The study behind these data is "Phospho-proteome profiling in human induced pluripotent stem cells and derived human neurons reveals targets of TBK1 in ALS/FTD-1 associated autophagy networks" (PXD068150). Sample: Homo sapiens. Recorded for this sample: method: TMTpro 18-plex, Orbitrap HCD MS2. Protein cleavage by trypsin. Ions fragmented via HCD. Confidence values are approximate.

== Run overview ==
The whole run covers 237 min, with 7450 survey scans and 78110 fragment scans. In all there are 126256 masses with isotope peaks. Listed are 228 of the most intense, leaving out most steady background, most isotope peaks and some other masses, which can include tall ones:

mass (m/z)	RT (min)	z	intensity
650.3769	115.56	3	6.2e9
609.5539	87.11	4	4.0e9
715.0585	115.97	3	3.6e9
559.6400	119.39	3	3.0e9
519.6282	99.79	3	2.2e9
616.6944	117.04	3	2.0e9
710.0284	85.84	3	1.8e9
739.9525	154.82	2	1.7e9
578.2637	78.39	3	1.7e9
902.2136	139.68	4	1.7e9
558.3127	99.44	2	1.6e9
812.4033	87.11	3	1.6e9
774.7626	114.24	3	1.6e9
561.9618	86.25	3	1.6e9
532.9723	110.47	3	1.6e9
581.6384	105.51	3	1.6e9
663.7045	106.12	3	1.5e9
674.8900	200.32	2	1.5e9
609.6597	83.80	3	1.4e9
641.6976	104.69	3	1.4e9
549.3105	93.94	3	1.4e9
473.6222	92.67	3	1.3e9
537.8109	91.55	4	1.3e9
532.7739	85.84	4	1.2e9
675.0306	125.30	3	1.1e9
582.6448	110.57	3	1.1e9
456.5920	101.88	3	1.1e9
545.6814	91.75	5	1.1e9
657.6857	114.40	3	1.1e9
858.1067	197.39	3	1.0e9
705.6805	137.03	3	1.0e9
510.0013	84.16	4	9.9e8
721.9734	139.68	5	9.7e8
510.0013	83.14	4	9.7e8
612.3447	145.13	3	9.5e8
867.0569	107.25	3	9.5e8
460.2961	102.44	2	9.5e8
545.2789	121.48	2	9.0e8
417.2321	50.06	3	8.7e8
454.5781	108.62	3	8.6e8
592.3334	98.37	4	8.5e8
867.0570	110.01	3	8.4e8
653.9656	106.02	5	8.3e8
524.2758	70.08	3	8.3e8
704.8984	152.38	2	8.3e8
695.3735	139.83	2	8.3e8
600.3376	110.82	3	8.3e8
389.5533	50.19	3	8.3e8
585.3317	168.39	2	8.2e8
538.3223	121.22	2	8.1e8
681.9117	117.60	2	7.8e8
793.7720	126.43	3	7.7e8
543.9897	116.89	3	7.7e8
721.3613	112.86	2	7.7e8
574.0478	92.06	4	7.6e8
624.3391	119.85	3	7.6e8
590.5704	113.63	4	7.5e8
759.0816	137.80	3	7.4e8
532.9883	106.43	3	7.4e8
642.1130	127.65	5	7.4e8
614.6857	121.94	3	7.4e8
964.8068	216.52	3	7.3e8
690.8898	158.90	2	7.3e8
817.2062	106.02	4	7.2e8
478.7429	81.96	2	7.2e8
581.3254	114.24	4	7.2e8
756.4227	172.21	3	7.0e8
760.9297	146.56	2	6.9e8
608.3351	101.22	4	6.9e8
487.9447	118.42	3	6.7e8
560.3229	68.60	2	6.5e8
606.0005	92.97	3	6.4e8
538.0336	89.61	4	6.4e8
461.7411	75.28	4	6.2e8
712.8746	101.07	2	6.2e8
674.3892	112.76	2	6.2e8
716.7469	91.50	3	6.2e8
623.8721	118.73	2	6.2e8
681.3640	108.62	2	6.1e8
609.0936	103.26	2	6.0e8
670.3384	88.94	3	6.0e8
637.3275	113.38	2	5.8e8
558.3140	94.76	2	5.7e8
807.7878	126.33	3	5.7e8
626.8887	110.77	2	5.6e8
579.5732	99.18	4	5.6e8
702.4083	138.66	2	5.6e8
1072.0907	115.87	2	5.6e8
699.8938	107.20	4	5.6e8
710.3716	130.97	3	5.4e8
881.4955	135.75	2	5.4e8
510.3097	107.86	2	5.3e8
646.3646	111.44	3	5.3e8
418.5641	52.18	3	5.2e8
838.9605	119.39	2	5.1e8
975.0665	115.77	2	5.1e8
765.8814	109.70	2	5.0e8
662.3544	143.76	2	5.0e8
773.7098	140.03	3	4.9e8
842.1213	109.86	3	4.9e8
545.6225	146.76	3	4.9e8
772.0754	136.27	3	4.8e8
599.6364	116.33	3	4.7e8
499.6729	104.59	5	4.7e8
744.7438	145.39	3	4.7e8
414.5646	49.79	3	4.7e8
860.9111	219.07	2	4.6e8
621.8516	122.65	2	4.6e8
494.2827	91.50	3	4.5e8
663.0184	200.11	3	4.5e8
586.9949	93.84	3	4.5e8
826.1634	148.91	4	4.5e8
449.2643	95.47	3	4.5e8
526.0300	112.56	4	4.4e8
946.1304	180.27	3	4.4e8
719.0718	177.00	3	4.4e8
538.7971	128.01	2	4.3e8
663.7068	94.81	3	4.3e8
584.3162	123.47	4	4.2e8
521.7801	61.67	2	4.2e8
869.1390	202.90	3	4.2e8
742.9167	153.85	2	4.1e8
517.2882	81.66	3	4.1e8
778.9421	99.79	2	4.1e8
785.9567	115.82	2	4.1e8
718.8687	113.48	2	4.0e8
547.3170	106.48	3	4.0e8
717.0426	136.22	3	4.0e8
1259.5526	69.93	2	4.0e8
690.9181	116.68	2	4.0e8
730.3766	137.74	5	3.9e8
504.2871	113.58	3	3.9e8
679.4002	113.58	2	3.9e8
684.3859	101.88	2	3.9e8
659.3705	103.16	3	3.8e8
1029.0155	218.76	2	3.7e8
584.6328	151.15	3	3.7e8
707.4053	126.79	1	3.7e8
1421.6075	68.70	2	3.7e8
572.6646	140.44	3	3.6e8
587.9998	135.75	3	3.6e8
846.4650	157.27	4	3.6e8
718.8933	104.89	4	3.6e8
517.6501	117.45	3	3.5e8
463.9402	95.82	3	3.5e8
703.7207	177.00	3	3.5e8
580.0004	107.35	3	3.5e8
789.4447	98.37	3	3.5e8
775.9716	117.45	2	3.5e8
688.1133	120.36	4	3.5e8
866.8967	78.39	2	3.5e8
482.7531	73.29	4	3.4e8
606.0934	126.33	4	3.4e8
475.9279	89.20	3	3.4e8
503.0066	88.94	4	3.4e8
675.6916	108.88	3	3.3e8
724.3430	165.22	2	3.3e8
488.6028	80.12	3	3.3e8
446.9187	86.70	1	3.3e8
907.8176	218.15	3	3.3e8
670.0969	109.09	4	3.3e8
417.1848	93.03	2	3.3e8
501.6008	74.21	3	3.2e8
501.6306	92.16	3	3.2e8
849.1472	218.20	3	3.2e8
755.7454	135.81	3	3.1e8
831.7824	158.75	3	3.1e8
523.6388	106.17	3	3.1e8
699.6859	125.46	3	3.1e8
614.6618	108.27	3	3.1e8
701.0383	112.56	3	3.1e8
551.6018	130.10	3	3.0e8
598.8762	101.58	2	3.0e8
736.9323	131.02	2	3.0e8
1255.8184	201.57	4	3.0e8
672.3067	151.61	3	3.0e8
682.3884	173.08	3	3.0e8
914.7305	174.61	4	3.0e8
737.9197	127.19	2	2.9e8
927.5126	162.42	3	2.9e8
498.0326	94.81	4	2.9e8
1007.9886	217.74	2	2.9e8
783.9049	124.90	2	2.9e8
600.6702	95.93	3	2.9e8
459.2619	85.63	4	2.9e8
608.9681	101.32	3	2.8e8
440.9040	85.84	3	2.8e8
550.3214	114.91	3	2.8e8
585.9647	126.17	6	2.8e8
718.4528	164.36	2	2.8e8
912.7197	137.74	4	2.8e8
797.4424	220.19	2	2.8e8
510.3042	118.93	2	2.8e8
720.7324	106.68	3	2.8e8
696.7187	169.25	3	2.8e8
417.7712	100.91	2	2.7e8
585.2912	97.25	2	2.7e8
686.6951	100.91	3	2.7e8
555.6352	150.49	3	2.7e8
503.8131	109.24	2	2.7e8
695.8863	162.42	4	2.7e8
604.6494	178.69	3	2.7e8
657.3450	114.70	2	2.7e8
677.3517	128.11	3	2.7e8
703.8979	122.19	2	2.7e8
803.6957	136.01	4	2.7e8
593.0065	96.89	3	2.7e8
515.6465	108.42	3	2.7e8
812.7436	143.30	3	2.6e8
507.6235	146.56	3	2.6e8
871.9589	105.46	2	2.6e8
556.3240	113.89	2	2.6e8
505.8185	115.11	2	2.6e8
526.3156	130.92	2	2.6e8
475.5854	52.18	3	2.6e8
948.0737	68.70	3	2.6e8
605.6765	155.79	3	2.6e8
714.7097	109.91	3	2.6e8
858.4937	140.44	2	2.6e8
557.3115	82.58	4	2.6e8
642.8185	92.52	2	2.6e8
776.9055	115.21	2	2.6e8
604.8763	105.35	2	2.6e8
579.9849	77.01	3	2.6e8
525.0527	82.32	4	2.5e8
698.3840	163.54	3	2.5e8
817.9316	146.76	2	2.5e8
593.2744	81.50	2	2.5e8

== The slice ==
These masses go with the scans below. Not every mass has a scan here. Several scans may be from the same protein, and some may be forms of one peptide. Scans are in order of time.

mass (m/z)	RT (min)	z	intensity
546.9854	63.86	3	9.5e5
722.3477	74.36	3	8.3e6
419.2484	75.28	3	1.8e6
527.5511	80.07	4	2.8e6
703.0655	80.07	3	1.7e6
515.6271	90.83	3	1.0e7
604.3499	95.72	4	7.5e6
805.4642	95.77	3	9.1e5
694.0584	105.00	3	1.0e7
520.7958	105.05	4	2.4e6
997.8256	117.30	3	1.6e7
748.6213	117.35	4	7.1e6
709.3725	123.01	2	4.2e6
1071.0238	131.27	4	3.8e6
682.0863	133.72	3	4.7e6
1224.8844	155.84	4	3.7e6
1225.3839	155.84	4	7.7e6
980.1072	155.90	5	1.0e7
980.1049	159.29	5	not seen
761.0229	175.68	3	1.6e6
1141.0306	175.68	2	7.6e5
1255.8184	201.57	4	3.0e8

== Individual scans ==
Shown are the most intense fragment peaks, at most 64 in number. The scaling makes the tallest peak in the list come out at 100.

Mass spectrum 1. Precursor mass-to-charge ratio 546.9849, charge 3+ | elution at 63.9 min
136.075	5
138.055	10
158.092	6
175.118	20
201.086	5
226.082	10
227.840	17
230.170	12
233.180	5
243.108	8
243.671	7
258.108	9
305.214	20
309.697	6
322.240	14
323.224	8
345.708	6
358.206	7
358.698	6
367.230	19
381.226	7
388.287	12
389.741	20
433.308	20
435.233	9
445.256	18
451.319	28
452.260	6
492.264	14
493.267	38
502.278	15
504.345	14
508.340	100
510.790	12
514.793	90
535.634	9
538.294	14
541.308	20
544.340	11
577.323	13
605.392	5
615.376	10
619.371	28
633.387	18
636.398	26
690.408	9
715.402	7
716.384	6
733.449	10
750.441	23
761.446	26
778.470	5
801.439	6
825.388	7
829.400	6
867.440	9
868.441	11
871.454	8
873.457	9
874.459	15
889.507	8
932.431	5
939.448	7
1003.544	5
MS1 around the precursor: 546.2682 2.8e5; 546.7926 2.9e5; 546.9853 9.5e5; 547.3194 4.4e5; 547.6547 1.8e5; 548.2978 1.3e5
Fragment ions: 201.09 is int. AE, 243.11 is int. QN, 243.67 is b2-H2O 2+, 258.11 is int. AEG, 305.21 is whole tag, 345.71 is b4 2+, 381.23 is b5 2+, 433.31 is y1-H2O, 445.26 is b6 2+, 451.32 is y1, 493.27 is b7-H2O 2+, 502.28 is b7 2+, 504.35 is b2, 508.34 is y2, 541.31 is p-NH3 3+, 605.39 is a3, 615.38 is b3-H2O, 619.37 is y3-NH3, 633.39 is b3, 636.40 is y3, 690.41 is b4, 733.45 is a5, 750.44 is y4, 761.45 is b5, 889.51 is b6, 1003.54 is b7
Peptide call: K(+304.21)AEGAQNQGK(+304.21)
Est. probability: 0.80
Could also be: (+304.21)-KAEGAQNQGK(+304.21) [0.15]
Localization is not certain.

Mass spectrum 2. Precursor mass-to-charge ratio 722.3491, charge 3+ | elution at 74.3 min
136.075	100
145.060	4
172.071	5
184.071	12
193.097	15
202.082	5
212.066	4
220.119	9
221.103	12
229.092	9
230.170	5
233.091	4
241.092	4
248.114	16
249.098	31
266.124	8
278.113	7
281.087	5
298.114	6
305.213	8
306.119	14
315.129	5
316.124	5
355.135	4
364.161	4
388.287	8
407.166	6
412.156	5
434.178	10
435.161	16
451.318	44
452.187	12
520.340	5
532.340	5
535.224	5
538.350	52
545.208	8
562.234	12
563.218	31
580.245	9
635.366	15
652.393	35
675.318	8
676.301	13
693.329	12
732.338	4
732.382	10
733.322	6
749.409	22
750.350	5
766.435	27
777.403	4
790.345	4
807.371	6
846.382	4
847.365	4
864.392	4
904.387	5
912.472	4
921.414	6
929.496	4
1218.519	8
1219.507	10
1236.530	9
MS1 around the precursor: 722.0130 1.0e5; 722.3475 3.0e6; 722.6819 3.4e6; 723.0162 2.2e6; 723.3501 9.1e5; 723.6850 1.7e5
Fragment ions: 136.08 is imm. Y, 145.06 is int. GS, 172.07 is int. GGG, 184.07 is int. NS-H2O, 202.08 is int. NS, 229.09 is int. NN, 248.11 is b2-H2O, 249.10 is b2-NH3, 266.12 is b2, 278.11 is int. YN, 298.11 is int. NNS-H2O, 305.21 is whole tag, 306.12 is b3-NH3, 315.13 is int. GEQ, 316.12 is int. NNS, 434.18 is b4-H2O, 435.16 is b4-NH3, 451.32 is y1, 452.19 is b4, 520.34 is y2-H2O, 538.35 is y2, 562.23 is b5-H2O, 563.22 is b5-NH3, 580.25 is b5, 635.37 is y3-NH3, 652.39 is y3, 675.32 is b6-H2O, 676.30 is b6-NH3, 693.33 is b6, 732.34 is b7-H2O, 733.32 is b7-NH3, 749.41 is y4-NH3, 750.35 is b7, 766.44 is y4, 790.35 is b8-NH3, 807.37 is b8, 846.38 is b9-H2O, 847.37 is b9-NH3, 864.39 is b9, 904.39 is b10-NH3, 912.47 is y5-NH3, 921.41 is b10, 929.50 is y5, 1218.52 is b15-H2O, 1219.51 is b15-NH3, 1236.53 is b15
Peptide call: QHGEQLGGGGSGGGGYNNSK(+304.21)
Est. probability: 0.99

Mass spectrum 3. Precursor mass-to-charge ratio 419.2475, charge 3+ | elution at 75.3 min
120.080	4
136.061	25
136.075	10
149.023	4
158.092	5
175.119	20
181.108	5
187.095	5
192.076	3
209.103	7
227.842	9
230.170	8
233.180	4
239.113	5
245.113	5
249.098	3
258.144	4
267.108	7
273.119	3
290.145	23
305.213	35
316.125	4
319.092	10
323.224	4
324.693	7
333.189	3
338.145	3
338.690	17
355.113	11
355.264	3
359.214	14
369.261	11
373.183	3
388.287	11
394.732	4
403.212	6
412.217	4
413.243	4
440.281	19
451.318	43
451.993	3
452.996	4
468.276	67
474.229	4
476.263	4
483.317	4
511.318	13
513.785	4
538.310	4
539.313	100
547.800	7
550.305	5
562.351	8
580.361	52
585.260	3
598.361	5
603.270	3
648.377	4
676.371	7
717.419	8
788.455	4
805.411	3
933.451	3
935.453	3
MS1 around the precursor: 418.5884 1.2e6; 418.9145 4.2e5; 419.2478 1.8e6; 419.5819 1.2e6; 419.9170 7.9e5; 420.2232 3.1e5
Fragment ions: none made
Peptide call: unassigned

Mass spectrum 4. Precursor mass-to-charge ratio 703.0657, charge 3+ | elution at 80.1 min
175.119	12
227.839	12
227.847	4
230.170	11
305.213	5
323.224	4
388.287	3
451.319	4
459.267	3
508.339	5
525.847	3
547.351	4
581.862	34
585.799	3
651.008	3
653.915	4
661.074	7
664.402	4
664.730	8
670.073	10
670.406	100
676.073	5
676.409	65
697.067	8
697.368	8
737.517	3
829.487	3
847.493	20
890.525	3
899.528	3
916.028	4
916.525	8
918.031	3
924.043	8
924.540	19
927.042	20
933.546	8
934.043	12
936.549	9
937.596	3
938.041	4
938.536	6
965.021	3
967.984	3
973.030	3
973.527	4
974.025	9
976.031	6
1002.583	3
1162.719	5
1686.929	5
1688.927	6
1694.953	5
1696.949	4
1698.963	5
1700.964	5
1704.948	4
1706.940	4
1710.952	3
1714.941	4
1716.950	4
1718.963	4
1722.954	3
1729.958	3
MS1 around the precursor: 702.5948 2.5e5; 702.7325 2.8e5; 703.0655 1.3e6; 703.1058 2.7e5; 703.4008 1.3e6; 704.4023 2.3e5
Fragment ions: 305.21 is whole tag, 451.32 is y1, 508.34 is y2, 547.35 is b4 2+, 581.86 is b5-H3PO4 2+, 585.80 is y7 2+, 670.41 is p-H3PO4 3+, 697.07 is p-H2O 3+, 737.52 is b1, 847.49 is y5, 937.60 is b3, 1162.72 is b5-H3PO4
Peptide call: (+304.21)-K(+304.21)AERS(+79.97)PNQGK(+304.21)
Est. probability: 0.99

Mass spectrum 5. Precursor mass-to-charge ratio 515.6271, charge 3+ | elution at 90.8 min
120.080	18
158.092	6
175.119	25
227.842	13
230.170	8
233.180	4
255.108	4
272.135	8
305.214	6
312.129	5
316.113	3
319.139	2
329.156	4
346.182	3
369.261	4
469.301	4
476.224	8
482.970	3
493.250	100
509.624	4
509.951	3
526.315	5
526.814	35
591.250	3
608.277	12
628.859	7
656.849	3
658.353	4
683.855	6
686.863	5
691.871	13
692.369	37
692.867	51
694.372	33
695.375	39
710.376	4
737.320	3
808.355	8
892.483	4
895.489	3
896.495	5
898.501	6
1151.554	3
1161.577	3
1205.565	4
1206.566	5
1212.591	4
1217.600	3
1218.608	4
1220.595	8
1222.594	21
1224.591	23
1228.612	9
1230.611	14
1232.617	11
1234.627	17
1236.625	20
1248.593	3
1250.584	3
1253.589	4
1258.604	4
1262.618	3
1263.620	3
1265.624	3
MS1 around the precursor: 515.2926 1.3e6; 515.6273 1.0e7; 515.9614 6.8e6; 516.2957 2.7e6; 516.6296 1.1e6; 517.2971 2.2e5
Fragment ions: 120.08 is imm. F, 158.09 is y1-NH3, 175.12 is y1, 272.14 is y2-NH3, 305.21 is whole tag, 316.11 is int. AED, 319.14 is int. FGN, 329.16 is y3-NH3, 346.18 is y3, 369.26 is b1 2+, 469.30 is b3 2+, 476.22 is y4-NH3, 493.25 is y4, 509.62 is p-H2O 3+, 509.95 is p-NH3 3+, 526.81 is b4 2+, 591.25 is y5-NH3, 608.28 is y5, 628.86 is b6 2+, 737.32 is y6, 808.36 is y7
Peptide call: (+304.21)-K(+304.21)AEDFGNR
Est. probability: 0.99

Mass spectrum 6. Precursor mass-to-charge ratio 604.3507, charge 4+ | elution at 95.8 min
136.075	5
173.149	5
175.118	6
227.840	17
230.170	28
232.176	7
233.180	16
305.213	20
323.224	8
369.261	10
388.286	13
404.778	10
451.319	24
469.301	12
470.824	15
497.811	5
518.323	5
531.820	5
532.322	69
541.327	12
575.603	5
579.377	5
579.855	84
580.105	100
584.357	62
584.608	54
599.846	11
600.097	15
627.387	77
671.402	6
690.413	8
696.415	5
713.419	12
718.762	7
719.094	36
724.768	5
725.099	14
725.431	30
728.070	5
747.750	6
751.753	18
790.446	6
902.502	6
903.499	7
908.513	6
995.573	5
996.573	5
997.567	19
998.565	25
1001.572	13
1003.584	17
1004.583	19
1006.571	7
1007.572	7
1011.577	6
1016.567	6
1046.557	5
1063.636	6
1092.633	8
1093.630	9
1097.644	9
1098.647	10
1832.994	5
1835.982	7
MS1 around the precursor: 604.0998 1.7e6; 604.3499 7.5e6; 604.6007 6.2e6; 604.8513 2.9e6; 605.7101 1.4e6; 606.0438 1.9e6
Fragment ions: 305.21 is whole tag, 369.26 is b1 2+, 404.78 is b2 2+, 451.32 is y1, 469.30 is b3 2+, 470.82 is y3 2+, 497.81 is b4 2+, 532.32 is b5-H3PO4 2+, 579.86 is p-H3PO4 4+, 580.11 is p-H3PO4 4+ 13C, 599.85 is p-H2O 4+, 600.10 is p-NH3 4+, 627.39 is y6 2+, 690.41 is y8-H3PO4 2+, 790.45 is y10-H3PO4 2+, 1063.64 is b5-H3PO4
Peptide call: (+304.21)-K(+304.21)AEGS(+79.97)PSEGK(+304.21)K(+304.21)
Est. probability: 0.99

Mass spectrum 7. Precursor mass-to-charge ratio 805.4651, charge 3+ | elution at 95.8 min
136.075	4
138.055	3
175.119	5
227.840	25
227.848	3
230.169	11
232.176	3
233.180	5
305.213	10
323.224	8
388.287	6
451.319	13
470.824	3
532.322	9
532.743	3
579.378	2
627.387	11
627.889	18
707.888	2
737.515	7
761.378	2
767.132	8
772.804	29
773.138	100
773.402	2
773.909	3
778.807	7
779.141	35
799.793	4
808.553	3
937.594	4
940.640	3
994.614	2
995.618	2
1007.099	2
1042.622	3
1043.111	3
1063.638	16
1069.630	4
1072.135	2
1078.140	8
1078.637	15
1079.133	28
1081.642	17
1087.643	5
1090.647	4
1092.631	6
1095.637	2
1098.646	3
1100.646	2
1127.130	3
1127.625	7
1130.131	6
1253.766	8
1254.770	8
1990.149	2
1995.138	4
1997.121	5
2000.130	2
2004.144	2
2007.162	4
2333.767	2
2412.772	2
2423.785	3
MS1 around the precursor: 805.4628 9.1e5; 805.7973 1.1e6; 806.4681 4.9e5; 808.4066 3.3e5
Same neutral mass as scan 6, in a different charge state and at about the same time. Shared peaks include that scan's y1, y3 2+ and y6 2+.
Fragment ions: 305.21 is whole tag, 451.32 is y1, 470.82 is y3 2+, 532.32 is b5-H3PO4 2+, 627.39 is y6 2+, 737.52 is b1, 772.80 is p-H3PO4 3+, 799.79 is p-NH3 3+, 808.55 is b2, 937.59 is b3, 940.64 is y3, 994.61 is b4, 995.62 is b4 13C, 1063.64 is b5-H3PO4, 1253.77 is y6, 1254.77 is y6 13C
Peptide call: (+304.21)-K(+304.21)AEGS(+79.97)PSEGK(+304.21)K(+304.21)
Est. probability: 0.99

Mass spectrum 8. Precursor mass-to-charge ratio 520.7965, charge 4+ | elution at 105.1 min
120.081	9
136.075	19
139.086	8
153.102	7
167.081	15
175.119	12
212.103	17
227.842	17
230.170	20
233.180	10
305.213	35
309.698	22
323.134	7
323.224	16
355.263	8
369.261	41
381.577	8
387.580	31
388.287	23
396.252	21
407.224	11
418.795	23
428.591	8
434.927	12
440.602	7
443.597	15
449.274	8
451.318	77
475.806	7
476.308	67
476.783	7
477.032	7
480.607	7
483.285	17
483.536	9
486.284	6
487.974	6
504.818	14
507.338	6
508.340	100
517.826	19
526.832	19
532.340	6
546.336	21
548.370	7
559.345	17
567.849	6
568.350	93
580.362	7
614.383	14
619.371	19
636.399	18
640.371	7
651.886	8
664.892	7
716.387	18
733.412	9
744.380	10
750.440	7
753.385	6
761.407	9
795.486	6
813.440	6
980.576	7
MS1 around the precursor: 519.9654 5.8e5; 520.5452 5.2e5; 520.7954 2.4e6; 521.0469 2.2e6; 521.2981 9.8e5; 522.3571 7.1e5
Fragment ions: 212.10 is int. PN, 305.21 is whole tag, 369.26 is b1 2+, 418.80 is b2 2+, 451.32 is y1, 476.31 is b3 2+, 508.34 is y2, 517.83 is b4-H2O 2+, 526.83 is b4 2+, 568.35 is b5-H3PO4 2+, 619.37 is y3-NH3, 636.40 is y3, 733.41 is y4-NH3, 750.44 is y4
Peptide call: (+304.21)-K(+304.21)VDTT(+79.97)PNQGK(+304.21)
Est. probability: 0.75
Could also be: (+304.21)-K(+304.21)VDT(+79.97)TPNQGK(+304.21) [0.25]
Localization is not certain.

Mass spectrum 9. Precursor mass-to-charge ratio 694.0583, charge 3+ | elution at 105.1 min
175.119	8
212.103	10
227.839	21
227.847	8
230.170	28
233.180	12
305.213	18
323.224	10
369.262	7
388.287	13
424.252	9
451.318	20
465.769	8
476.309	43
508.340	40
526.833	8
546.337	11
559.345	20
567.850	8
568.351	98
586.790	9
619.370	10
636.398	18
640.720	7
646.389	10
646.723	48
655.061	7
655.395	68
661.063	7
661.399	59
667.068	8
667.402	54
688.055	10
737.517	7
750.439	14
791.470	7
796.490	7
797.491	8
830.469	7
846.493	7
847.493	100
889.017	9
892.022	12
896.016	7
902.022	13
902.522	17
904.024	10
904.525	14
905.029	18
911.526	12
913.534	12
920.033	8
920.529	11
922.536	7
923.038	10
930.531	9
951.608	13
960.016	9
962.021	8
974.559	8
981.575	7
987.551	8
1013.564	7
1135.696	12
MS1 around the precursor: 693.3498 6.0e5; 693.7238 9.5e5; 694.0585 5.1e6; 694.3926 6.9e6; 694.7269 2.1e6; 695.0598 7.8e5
Fragment ions: 212.10 is int. PN, 305.21 is whole tag, 369.26 is b1 2+, 424.25 is y5 2+, 451.32 is y1, 465.77 is y6-H3PO4 2+, 476.31 is b3 2+, 508.34 is y2, 526.83 is b4 2+, 568.35 is b5-H3PO4 2+, 619.37 is y3-NH3, 636.40 is y3, 661.40 is p-H3PO4 3+, 688.06 is p-H2O 3+, 737.52 is b1, 750.44 is y4, 830.47 is y5-NH3, 847.49 is y5, 930.53 is y6-H3PO4, 951.61 is b3, 1135.70 is b5-H3PO4
Peptide call: (+304.21)-K(+304.21)VDTT(+79.97)PNQGK(+304.21)
Est. probability: 0.99

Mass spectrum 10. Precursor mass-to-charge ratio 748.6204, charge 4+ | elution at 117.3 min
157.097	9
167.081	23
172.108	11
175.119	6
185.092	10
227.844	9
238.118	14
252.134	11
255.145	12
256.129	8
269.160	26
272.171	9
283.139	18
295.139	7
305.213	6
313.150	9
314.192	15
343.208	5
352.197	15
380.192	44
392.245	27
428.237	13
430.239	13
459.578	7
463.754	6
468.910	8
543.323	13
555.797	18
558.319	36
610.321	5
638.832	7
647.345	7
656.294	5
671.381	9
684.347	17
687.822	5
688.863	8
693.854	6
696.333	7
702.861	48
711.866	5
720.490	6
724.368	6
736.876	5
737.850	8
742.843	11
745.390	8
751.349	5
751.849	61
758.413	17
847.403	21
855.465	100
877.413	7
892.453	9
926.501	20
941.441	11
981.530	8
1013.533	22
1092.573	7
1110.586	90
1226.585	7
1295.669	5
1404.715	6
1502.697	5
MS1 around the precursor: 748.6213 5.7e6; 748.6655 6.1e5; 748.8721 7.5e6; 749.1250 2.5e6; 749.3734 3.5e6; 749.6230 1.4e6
Fragment ions: 157.10 is int. PS-CO, 167.08 is int. PS-H2O, 172.11 is y3 2+, 175.12 is y1, 185.09 is int. PS, 238.12 is int. PSA-H2O, 252.13 is int. PPG, 255.15 is y2-NH3, 256.13 is int. PSA, 272.17 is y2, 283.14 is int. GQP, 295.14 is int. QPS-H2O, 305.21 is whole tag, 313.15 is int. QPS, 343.21 is y3, 380.19 is int. GQPP, 392.25 is b1, 428.24 is y8 2+, 430.24 is y4, 463.75 is y9 2+, 543.32 is y5, 555.80 is y11 2+, 558.32 is b3-H3PO4, 610.32 is b9-H3PO4 2+, 638.83 is b10-H3PO4 2+, 656.29 is b3, 671.38 is y6, 687.82 is b10 2+, 702.86 is b11-H3PO4 2+, 736.88 is y15-NH3 2+, 742.84 is b11-H2O 2+, 745.39 is y15 2+, 751.85 is b11 2+, 758.41 is y7, 855.47 is y8, 877.41 is b14 2+, 892.45 is b15-H3PO4 2+, 926.50 is y9, 941.44 is b15 2+, 981.53 is b7-H3PO4, 1013.53 is y10, 1092.57 is y11-H2O, 1110.59 is y11, 1295.67 is y13, 1404.72 is b11-H3PO4, 1502.70 is b11
Peptide call: (+304.21)-SPS(+79.97)PPTQHTGQPPGQPSAPSQLSAPR
Est. probability: 0.98

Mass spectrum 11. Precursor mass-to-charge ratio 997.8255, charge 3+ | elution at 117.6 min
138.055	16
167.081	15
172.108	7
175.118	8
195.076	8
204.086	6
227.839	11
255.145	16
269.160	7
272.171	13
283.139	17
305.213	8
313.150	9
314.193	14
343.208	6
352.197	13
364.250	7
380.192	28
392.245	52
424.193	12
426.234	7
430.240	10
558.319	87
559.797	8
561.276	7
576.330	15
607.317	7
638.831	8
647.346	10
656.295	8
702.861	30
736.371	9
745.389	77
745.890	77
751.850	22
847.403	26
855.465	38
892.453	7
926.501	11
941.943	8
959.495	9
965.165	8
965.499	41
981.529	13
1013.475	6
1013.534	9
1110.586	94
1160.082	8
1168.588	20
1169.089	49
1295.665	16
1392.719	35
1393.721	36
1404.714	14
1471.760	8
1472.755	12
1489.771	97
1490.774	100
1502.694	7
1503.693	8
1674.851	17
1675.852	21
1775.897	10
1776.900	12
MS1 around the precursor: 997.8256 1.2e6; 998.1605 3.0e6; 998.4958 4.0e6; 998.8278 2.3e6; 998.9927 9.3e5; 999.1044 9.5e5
The same neutral mass as scan 10, at another charge and at about the same time. The peaks in common include scan 10's y3 2+, y4, y8, y9, y10, y11, y13 and y15 2+.
Fragment ions: 172.11 is y3 2+, 175.12 is y1, 255.15 is y2-NH3, 272.17 is y2, 283.14 is int. GQP, 305.21 is whole tag, 313.15 is int. QPS, 343.21 is y3, 364.25 is a1, 380.19 is int. GQPP, 392.25 is b1, 424.19 is int. QHTG, 426.23 is int. PSQL, 430.24 is y4, 558.32 is b3-H3PO4, 559.80 is b8-H3PO4 2+, 561.28 is int. PPTQH, 638.83 is b10-H3PO4 2+, 656.30 is b3, 702.86 is b11-H3PO4 2+, 745.39 is y15 2+, 745.89 is y15 2+ 13C, 751.85 is b11 2+, 855.47 is y8, 892.45 is b15-H3PO4 2+, 926.50 is y9, 965.17 is p-H3PO4 3+, 981.53 is b7-H3PO4, 1013.53 is y10, 1110.59 is y11, 1160.08 is y23-NH3 2+, 1168.59 is y23 2+, 1169.09 is y23 2+ 13C, 1295.67 is y13, 1392.72 is y14, 1393.72 is y14 13C, 1404.71 is b11-H3PO4, 1471.76 is y15-H2O, 1472.76 is y15-NH3, 1489.77 is y15, 1490.77 is y15 13C, 1502.69 is b11, 1503.69 is b11 13C, 1674.85 is y17, 1675.85 is y17 13C, 1775.90 is y18, 1776.90 is y18 13C
Peptide call: (+304.21)-SPS(+79.97)PPTQHTGQPPGQPSAPSQLSAPR
Est. probability: 0.95

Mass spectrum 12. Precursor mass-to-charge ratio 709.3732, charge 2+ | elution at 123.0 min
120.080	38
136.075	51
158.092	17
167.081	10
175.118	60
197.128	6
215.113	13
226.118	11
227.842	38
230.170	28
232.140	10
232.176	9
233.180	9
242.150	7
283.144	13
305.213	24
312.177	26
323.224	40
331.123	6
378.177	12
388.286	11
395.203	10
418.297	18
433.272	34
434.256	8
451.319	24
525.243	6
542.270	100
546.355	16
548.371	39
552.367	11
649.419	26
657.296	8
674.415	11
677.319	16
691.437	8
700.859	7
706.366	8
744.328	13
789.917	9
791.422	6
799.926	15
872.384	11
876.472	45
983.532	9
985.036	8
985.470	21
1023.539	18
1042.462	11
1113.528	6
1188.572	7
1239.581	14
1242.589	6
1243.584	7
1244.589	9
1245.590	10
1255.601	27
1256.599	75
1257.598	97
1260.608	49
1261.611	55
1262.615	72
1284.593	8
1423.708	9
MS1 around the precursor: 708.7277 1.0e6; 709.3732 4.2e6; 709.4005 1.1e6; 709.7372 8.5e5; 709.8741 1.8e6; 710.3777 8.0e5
Fragment ions: 120.08 is imm. F, 136.08 is imm. Y, 158.09 is y1-NH3, 175.12 is y1, 215.11 is y2-NH3, 232.14 is y2, 305.21 is whole tag, 331.12 is int. QSD, 378.18 is y3-NH3, 395.20 is y3, 433.27 is b1, 525.24 is y4-NH3, 542.27 is y4, 546.36 is b2, 657.30 is y5, 674.42 is b3, 700.86 is p-NH3 2+, 744.33 is y6, 872.38 is y7, 876.47 is b5, 985.47 is y8, 1023.54 is b6
Peptide call: (+304.21)-QLQSDFYGR
Est. probability: 0.99

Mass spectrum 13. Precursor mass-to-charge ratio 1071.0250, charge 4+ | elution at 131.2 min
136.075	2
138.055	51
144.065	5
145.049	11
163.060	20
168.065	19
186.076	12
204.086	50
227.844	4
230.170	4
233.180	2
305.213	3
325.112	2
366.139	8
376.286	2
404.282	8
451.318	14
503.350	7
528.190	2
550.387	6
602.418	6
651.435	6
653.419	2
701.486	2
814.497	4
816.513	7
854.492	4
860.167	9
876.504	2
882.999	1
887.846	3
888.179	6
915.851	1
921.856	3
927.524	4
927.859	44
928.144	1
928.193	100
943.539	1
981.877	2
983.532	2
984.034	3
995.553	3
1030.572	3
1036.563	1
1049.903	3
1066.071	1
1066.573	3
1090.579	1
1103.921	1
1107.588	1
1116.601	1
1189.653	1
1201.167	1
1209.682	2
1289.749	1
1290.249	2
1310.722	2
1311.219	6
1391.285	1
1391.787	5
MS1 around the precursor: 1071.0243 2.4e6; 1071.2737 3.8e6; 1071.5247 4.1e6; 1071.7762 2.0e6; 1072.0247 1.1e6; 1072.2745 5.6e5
Fragment ions: 136.08 is imm. Y, 138.06 is ox HexNAc fragment, 144.07 is ox HexNAc fragment, 168.07 is ox HexNAc-2H2O, 186.08 is ox HexNAc-H2O, 204.09 is ox HexNAc, 305.21 is whole tag, 366.14 is ox HexHexNAc, 376.29 is a1, 404.28 is b1, 451.32 is y1, 503.35 is b2, 528.19 is ox Hex2HexNAc, 550.39 is y2, 602.42 is b3, 651.44 is y3, 653.42 is b7 2+, 701.49 is b4, 814.50 is y4, 816.51 is b5, 860.17 is Y0 3+, 883.00 is b11 2+, 927.86 is Y1 3+, 928.19 is Y1 3+ 13C, 943.54 is y5, 995.55 is Y2 3+, 1030.57 is y6, 1289.75 is Y0 2+, 1290.25 is Y0 2+ 13C, 1391.29 is Y1 2+
Peptide call: (+304.21)-VVVVDGK(+304.21)N(+1702.58)ESEYTVK(+304.21)
Est. probability: 0.90

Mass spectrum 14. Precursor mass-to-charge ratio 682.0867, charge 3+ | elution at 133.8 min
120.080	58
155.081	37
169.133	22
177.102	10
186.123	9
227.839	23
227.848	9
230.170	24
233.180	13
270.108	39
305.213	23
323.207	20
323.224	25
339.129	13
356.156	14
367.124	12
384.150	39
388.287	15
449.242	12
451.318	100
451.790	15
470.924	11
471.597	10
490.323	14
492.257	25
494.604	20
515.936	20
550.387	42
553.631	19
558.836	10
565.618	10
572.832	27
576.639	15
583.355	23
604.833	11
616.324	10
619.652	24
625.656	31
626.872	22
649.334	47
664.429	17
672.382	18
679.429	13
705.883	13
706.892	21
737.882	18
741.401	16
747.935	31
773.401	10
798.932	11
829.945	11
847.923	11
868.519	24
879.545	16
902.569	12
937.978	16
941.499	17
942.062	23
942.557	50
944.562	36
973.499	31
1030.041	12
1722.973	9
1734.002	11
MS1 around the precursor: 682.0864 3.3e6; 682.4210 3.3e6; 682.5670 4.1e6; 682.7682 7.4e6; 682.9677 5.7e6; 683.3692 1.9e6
Fragment ions: 305.21 is whole tag, 451.32 is y1, 490.32 is b3 2+, 550.39 is y2, 583.36 is b5 2+, 626.87 is b6 2+, 679.43 is y3, 747.94 is b8 2+, 879.55 is y5
Peptide call: (+304.21)-K(+304.21)LEADSLEVK(+304.21)
Est. probability: 0.99

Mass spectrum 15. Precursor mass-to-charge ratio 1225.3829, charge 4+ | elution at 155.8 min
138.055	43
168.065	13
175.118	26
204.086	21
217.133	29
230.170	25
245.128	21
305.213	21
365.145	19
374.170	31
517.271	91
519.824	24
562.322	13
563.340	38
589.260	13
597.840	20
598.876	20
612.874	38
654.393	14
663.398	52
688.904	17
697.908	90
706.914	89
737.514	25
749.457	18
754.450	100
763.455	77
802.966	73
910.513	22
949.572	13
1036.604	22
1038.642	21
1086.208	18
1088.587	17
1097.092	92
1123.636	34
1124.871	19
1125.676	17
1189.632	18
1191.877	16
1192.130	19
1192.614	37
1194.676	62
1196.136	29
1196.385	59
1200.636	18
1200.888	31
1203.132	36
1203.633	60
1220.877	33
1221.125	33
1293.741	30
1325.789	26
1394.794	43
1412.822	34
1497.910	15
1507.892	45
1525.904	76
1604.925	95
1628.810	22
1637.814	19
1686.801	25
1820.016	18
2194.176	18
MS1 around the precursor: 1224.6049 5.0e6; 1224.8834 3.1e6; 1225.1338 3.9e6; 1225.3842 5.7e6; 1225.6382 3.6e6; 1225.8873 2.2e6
Fragment ions: 175.12 is y1, 217.13 is int. PF-CO, 245.13 is int. PF, 305.21 is whole tag, 374.17 is int. PFE, 517.27 is y5, 519.82 is b4 2+, 562.32 is y8 2+, 563.34 is b5 2+, 589.26 is int. PFESQ, 597.84 is y9 2+, 612.87 is b6 2+, 654.39 is b7-H2O 2+, 663.40 is b7 2+, 706.91 is b8 2+, 737.51 is b1, 763.46 is b9 2+, 802.97 is y13 2+, 910.51 is y15 2+, 949.57 is y6, 1036.60 is y7, 1038.64 is b4, 1088.59 is y18-NH3 2+, 1097.09 is y18 2+, 1123.64 is y8, 1125.68 is b5, 1194.68 is y9, 1203.13 is y20 2+, 1203.63 is y20 2+ 13C, 1293.74 is y10, 1325.79 is b7, 1394.79 is y11, 1412.82 is b8, 1497.91 is a9, 1525.90 is b9, 1604.93 is y13, 1686.80 is b26-NH3 2+, 1820.02 is y15
Peptide call: (+304.21)-K(+304.21)TAESVTSLPSQNNGTTS(+79.97)PDPFESQPLTVASSK(+304.21)PSSAR as its M+2 isotope
Est. probability: 0.75
Could also be: (+304.21)-K(+304.21)TAESVTSLPS(+79.97)QNNGTTSPDPFESQPLTVASSK(+304.21)PSSAR as its M+2 isotope [0.10]; (+304.21)-K(+304.21)TAESVTSLPSQNNGT(+79.97)TSPDPFESQPLTVASSK(+304.21)PSSAR as its M+2 isotope [0.05]; (+304.21)-K(+304.21)TAESVTSLPSQNN(+0.98)GTT(+79.97)SPDPFESQPLTVASSK(+304.21)PSSAR as its M+1 isotope [0.05]

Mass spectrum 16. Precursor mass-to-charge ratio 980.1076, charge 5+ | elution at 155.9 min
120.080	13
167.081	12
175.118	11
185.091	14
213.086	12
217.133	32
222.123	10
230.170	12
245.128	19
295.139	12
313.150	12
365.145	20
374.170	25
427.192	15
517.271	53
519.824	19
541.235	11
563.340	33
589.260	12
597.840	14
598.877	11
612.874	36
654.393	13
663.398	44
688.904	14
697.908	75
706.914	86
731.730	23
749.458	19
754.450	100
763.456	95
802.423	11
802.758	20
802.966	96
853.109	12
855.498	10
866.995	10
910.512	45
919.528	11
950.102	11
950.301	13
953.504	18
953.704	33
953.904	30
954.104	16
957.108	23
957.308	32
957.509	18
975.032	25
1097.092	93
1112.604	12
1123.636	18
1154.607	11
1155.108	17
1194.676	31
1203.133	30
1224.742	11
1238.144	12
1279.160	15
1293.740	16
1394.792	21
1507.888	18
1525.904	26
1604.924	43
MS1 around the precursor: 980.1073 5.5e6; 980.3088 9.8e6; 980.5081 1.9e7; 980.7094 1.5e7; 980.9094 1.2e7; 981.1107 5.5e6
Fragment ions: 120.08 is imm. F, 167.08 is int. PS-H2O, 175.12 is y1, 185.09 is int. PS, 213.09 is int. PD, 217.13 is int. PF-CO, 245.13 is int. PF, 295.14 is int. PSQ-H2O, 313.15 is int. PSQ, 374.17 is int. PFE, 427.19 is int. PSQN, 517.27 is y5, 519.82 is b4 2+, 541.24 is int. PSQNN, 563.34 is b5 2+, 589.26 is int. PFESQ, 597.84 is y9 2+, 612.87 is b6 2+, 654.39 is b7-H2O 2+, 663.40 is b7 2+, 706.91 is b8 2+, 731.73 is y18 3+, 763.46 is b9 2+, 802.42 is y20 3+, 802.76 is y20 3+ 13C, 802.97 is y13 2+, 855.50 is b11 2+, 867.00 is y14 2+, 910.51 is y15 2+, 919.53 is b12 2+, 975.03 is y16 2+, 1097.09 is y18 2+, 1112.60 is b16 2+, 1123.64 is y8, 1154.61 is y19 2+, 1155.11 is y19 2+ 13C, 1194.68 is y9, 1203.13 is y20 2+, 1224.74 is b6, 1293.74 is y10, 1394.79 is y11, 1525.90 is b9, 1604.92 is y13
Peptide call: (+304.21)-K(+304.21)TAESVTSLPSQNNGTTS(+79.97)PDPFESQPLTVASSK(+304.21)PSSAR
Est. probability: 0.85
Could also be: (+304.21)-K(+304.21)TAESVTSLPSQNNGTT(+79.97)SPDPFESQPLTVASSK(+304.21)PSSAR [0.10]
Localization is not certain.

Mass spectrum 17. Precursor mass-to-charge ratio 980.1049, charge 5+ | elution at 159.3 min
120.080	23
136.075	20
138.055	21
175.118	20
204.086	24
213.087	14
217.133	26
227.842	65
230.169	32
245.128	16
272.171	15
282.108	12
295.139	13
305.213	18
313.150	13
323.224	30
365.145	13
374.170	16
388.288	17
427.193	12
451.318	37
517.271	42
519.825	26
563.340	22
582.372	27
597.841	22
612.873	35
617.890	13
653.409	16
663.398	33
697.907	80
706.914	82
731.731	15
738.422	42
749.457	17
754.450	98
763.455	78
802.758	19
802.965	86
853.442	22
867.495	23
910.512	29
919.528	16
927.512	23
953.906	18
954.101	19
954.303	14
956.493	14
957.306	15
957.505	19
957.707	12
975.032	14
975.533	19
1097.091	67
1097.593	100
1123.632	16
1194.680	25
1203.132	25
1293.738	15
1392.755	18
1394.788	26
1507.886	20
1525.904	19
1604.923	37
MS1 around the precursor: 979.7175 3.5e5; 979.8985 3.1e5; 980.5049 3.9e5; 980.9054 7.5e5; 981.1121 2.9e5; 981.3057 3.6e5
The same precursor as scan 16, but 3 min later. Recurring here: that scan's y11, y13, y13 2+, y15 2+, y16 2+, y18 2+, y18 3+ and y20 2+.
Fragment ions: 120.08 is imm. F, 175.12 is y1, 213.09 is int. PD, 217.13 is int. PF-CO, 245.13 is int. PF, 295.14 is int. PSQ-H2O, 305.21 is whole tag, 313.15 is int. PSQ, 374.17 is int. PFE, 427.19 is int. PSQN, 517.27 is y5, 519.83 is b4 2+, 563.34 is b5 2+, 597.84 is y9 2+, 612.87 is b6 2+, 663.40 is b7 2+, 706.91 is b8 2+, 731.73 is y18 3+, 763.46 is b9 2+, 802.97 is y13 2+, 910.51 is y15 2+, 919.53 is b12 2+, 975.03 is y16 2+, 975.53 is y16 2+ 13C, 1097.09 is y18 2+, 1097.59 is y18 2+ 13C, 1123.63 is y8, 1194.68 is y9, 1203.13 is y20 2+, 1293.74 is y10, 1394.79 is y11, 1507.89 is y12, 1525.90 is b9, 1604.92 is y13
Peptide call: (+304.21)-K(+304.21)TAESVTSLPSQNNGTTS(+79.97)PDPFESQPLTVASSK(+304.21)PSSAR
Est. probability: 0.80
Could also be: (+304.21)-K(+304.21)TAESVTSLPSQNNGT(+79.97)TSPDPFESQPLTVASSK(+304.21)PSSAR [0.10]; (+304.21)-K(+304.21)TAESVTSLPSQNNGTT(+79.97)SPDPFESQPLTVASSK(+304.21)PSSAR [0.05]
Localization is not certain.

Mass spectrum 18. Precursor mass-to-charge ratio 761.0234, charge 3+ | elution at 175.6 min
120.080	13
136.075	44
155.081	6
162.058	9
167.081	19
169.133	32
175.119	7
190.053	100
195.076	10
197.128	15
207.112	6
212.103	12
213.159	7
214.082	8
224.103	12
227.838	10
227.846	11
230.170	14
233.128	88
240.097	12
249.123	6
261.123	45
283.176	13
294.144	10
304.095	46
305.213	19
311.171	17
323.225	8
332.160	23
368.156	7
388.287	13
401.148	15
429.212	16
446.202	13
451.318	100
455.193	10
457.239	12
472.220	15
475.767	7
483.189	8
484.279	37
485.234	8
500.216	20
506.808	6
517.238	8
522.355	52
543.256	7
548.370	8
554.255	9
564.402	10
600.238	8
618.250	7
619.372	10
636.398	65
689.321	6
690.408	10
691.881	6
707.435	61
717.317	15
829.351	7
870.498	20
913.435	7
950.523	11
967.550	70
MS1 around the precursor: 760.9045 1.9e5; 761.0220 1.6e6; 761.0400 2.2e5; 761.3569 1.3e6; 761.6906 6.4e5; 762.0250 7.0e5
Fragment ions: 136.08 is imm. Y, 155.08 is int. PG, 162.06 is a1, 169.13 is int. PV-CO, 190.05 is b1, 197.13 is int. PV, 212.10 is int. NP, 233.13 is int. PY-CO, 240.10 is b2-CH4SO, 261.12 is int. PY, 304.10 is b2, 305.21 is whole tag, 311.17 is int. NPV, 332.16 is int. PYA, 401.15 is b3, 446.20 is int. PYAN, 451.32 is y1, 472.22 is a4, 475.77 is y6-NH3 2+, 483.19 is b4-NH3, 484.28 is y6 2+, 485.23 is int. PGSSGV, 500.22 is b4, 517.24 is int. PYANA, 522.36 is y2, 619.37 is y3-NH3, 636.40 is y3, 690.41 is y4-NH3, 707.44 is y4, 829.35 is b7-H3PO4, 870.50 is y5, 950.52 is y6-NH3, 967.55 is y6
Peptide call: (+42.01)-M(+15.99)NPVYS(+79.97)PGSSGVPYANAK(+304.21)
Est. probability: 0.75
Could also be: (+42.01)-M(+15.99)NPVYSPGS(+79.97)SGVPYANAK(+304.21) [0.10]; (+42.01)-M(+15.99)NPVYSPGSS(+79.97)GVPYANAK(+304.21) [0.10]
Localization is not certain.

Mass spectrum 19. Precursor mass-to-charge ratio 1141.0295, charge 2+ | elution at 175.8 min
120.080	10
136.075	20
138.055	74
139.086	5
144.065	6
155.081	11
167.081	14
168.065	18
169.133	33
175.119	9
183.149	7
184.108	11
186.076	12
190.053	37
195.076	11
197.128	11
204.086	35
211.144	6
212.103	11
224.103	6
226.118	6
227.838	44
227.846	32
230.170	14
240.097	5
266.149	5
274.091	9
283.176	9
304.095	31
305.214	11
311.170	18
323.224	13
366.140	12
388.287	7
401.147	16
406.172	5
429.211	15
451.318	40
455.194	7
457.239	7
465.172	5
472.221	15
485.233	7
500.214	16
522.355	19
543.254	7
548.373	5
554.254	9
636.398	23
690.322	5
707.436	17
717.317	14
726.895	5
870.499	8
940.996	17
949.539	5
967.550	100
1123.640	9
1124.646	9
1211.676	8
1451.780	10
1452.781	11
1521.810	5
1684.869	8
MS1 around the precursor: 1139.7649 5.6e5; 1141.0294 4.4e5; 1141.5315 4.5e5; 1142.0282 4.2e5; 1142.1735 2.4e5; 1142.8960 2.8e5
Fragment ions: 136.08 is imm. Y, 190.05 is b1, 240.10 is b2-CH4SO, 304.10 is b2, 305.21 is whole tag, 311.17 is int. NPV, 401.15 is b3, 451.32 is y1, 472.22 is a4, 485.23 is int. PGSSGV, 500.21 is b4, 522.36 is y2, 636.40 is y3, 707.44 is y4, 870.50 is y5, 967.55 is y6, 1123.64 is y8, 1124.65 is y8 13C, 1451.78 is y12, 1452.78 is y12 13C
Peptide call: (+42.01)-M(+15.99)NPVYS(+79.97)PGSSGVPYANAK(+304.21)
Est. probability: 0.90

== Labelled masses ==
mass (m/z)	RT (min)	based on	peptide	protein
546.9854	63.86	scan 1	K(+304.21)AEGAQNQGK(+304.21) (site uncertain)	RRBP1
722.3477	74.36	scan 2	QHGEQLGGGGSGGGGYNNSK(+304.21)	PUM1
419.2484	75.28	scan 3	not assigned	-
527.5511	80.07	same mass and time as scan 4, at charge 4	(+304.21)-K(+304.21)AERS(+79.97)PNQGK(+304.21)	RRBP1
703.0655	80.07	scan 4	(+304.21)-K(+304.21)AERS(+79.97)PNQGK(+304.21)	RRBP1
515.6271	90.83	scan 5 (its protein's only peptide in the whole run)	(+304.21)-K(+304.21)AEDFGNR	MAN1B1 (rests on one peptide)
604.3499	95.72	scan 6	(+304.21)-K(+304.21)AEGS(+79.97)PSEGK(+304.21)K(+304.21)	RRBP1
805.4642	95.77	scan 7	(+304.21)-K(+304.21)AEGS(+79.97)PSEGK(+304.21)K(+304.21)	RRBP1
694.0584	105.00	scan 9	(+304.21)-K(+304.21)VDTT(+79.97)PNQGK(+304.21)	RRBP1
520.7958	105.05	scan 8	(+304.21)-K(+304.21)VDTT(+79.97)PNQGK(+304.21) (site uncertain)	RRBP1
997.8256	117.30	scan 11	(+304.21)-SPS(+79.97)PPTQHTGQPPGQPSAPSQLSAPR	ARHGAP17
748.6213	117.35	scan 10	(+304.21)-SPS(+79.97)PPTQHTGQPPGQPSAPSQLSAPR	ARHGAP17
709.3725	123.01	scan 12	(+304.21)-QLQSDFYGR	EEA1
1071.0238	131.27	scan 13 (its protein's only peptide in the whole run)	(+304.21)-VVVVDGK(+304.21)N(+1702.58)ESEYTVK(+304.21)	ADAM17 (rests on one peptide)
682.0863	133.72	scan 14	(+304.21)-K(+304.21)LEADSLEVK(+304.21)	EEA1
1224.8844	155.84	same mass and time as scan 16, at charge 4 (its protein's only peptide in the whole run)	(+304.21)-K(+304.21)TAESVTSLPSQNNGTTS(+79.97)PDPFESQPLTVASSK(+304.21)PSSAR (site uncertain)	EPN2 (rests on one peptide)
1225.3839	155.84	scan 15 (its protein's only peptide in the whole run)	(+304.21)-K(+304.21)TAESVTSLPSQNNGTTS(+79.97)PDPFESQPLTVASSK(+304.21)PSSAR as its M+2 isotope (modification uncertain)	EPN2 (rests on one peptide)
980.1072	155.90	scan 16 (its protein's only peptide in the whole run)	(+304.21)-K(+304.21)TAESVTSLPSQNNGTTS(+79.97)PDPFESQPLTVASSK(+304.21)PSSAR (site uncertain)	EPN2 (rests on one peptide)
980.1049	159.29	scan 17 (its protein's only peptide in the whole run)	(+304.21)-K(+304.21)TAESVTSLPSQNNGTTS(+79.97)PDPFESQPLTVASSK(+304.21)PSSAR (site uncertain)	EPN2 (rests on one peptide)
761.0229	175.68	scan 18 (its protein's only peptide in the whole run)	(+42.01)-M(+15.99)NPVYS(+79.97)PGSSGVPYANAK(+304.21) (site uncertain)	FAM168B (rests on one peptide)
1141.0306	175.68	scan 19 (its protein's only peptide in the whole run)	(+42.01)-M(+15.99)NPVYS(+79.97)PGSSGVPYANAK(+304.21)	FAM168B (rests on one peptide)
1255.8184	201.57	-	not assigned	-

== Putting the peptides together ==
- Scans 1, 4, 6, 7, 8 and 9: 4 peptides of Ribosome-binding protein 1 (RRBP1, Q9P2E9). These scans cover residues 261-280, 529-538 and 569-579 of its 1410 residues.
- Scans 12 and 14: 2 peptides of Early endosome antigen 1 (EEA1, Q15075). These scans cover residues 734-743 and 1030-1038 of its 1411 residues.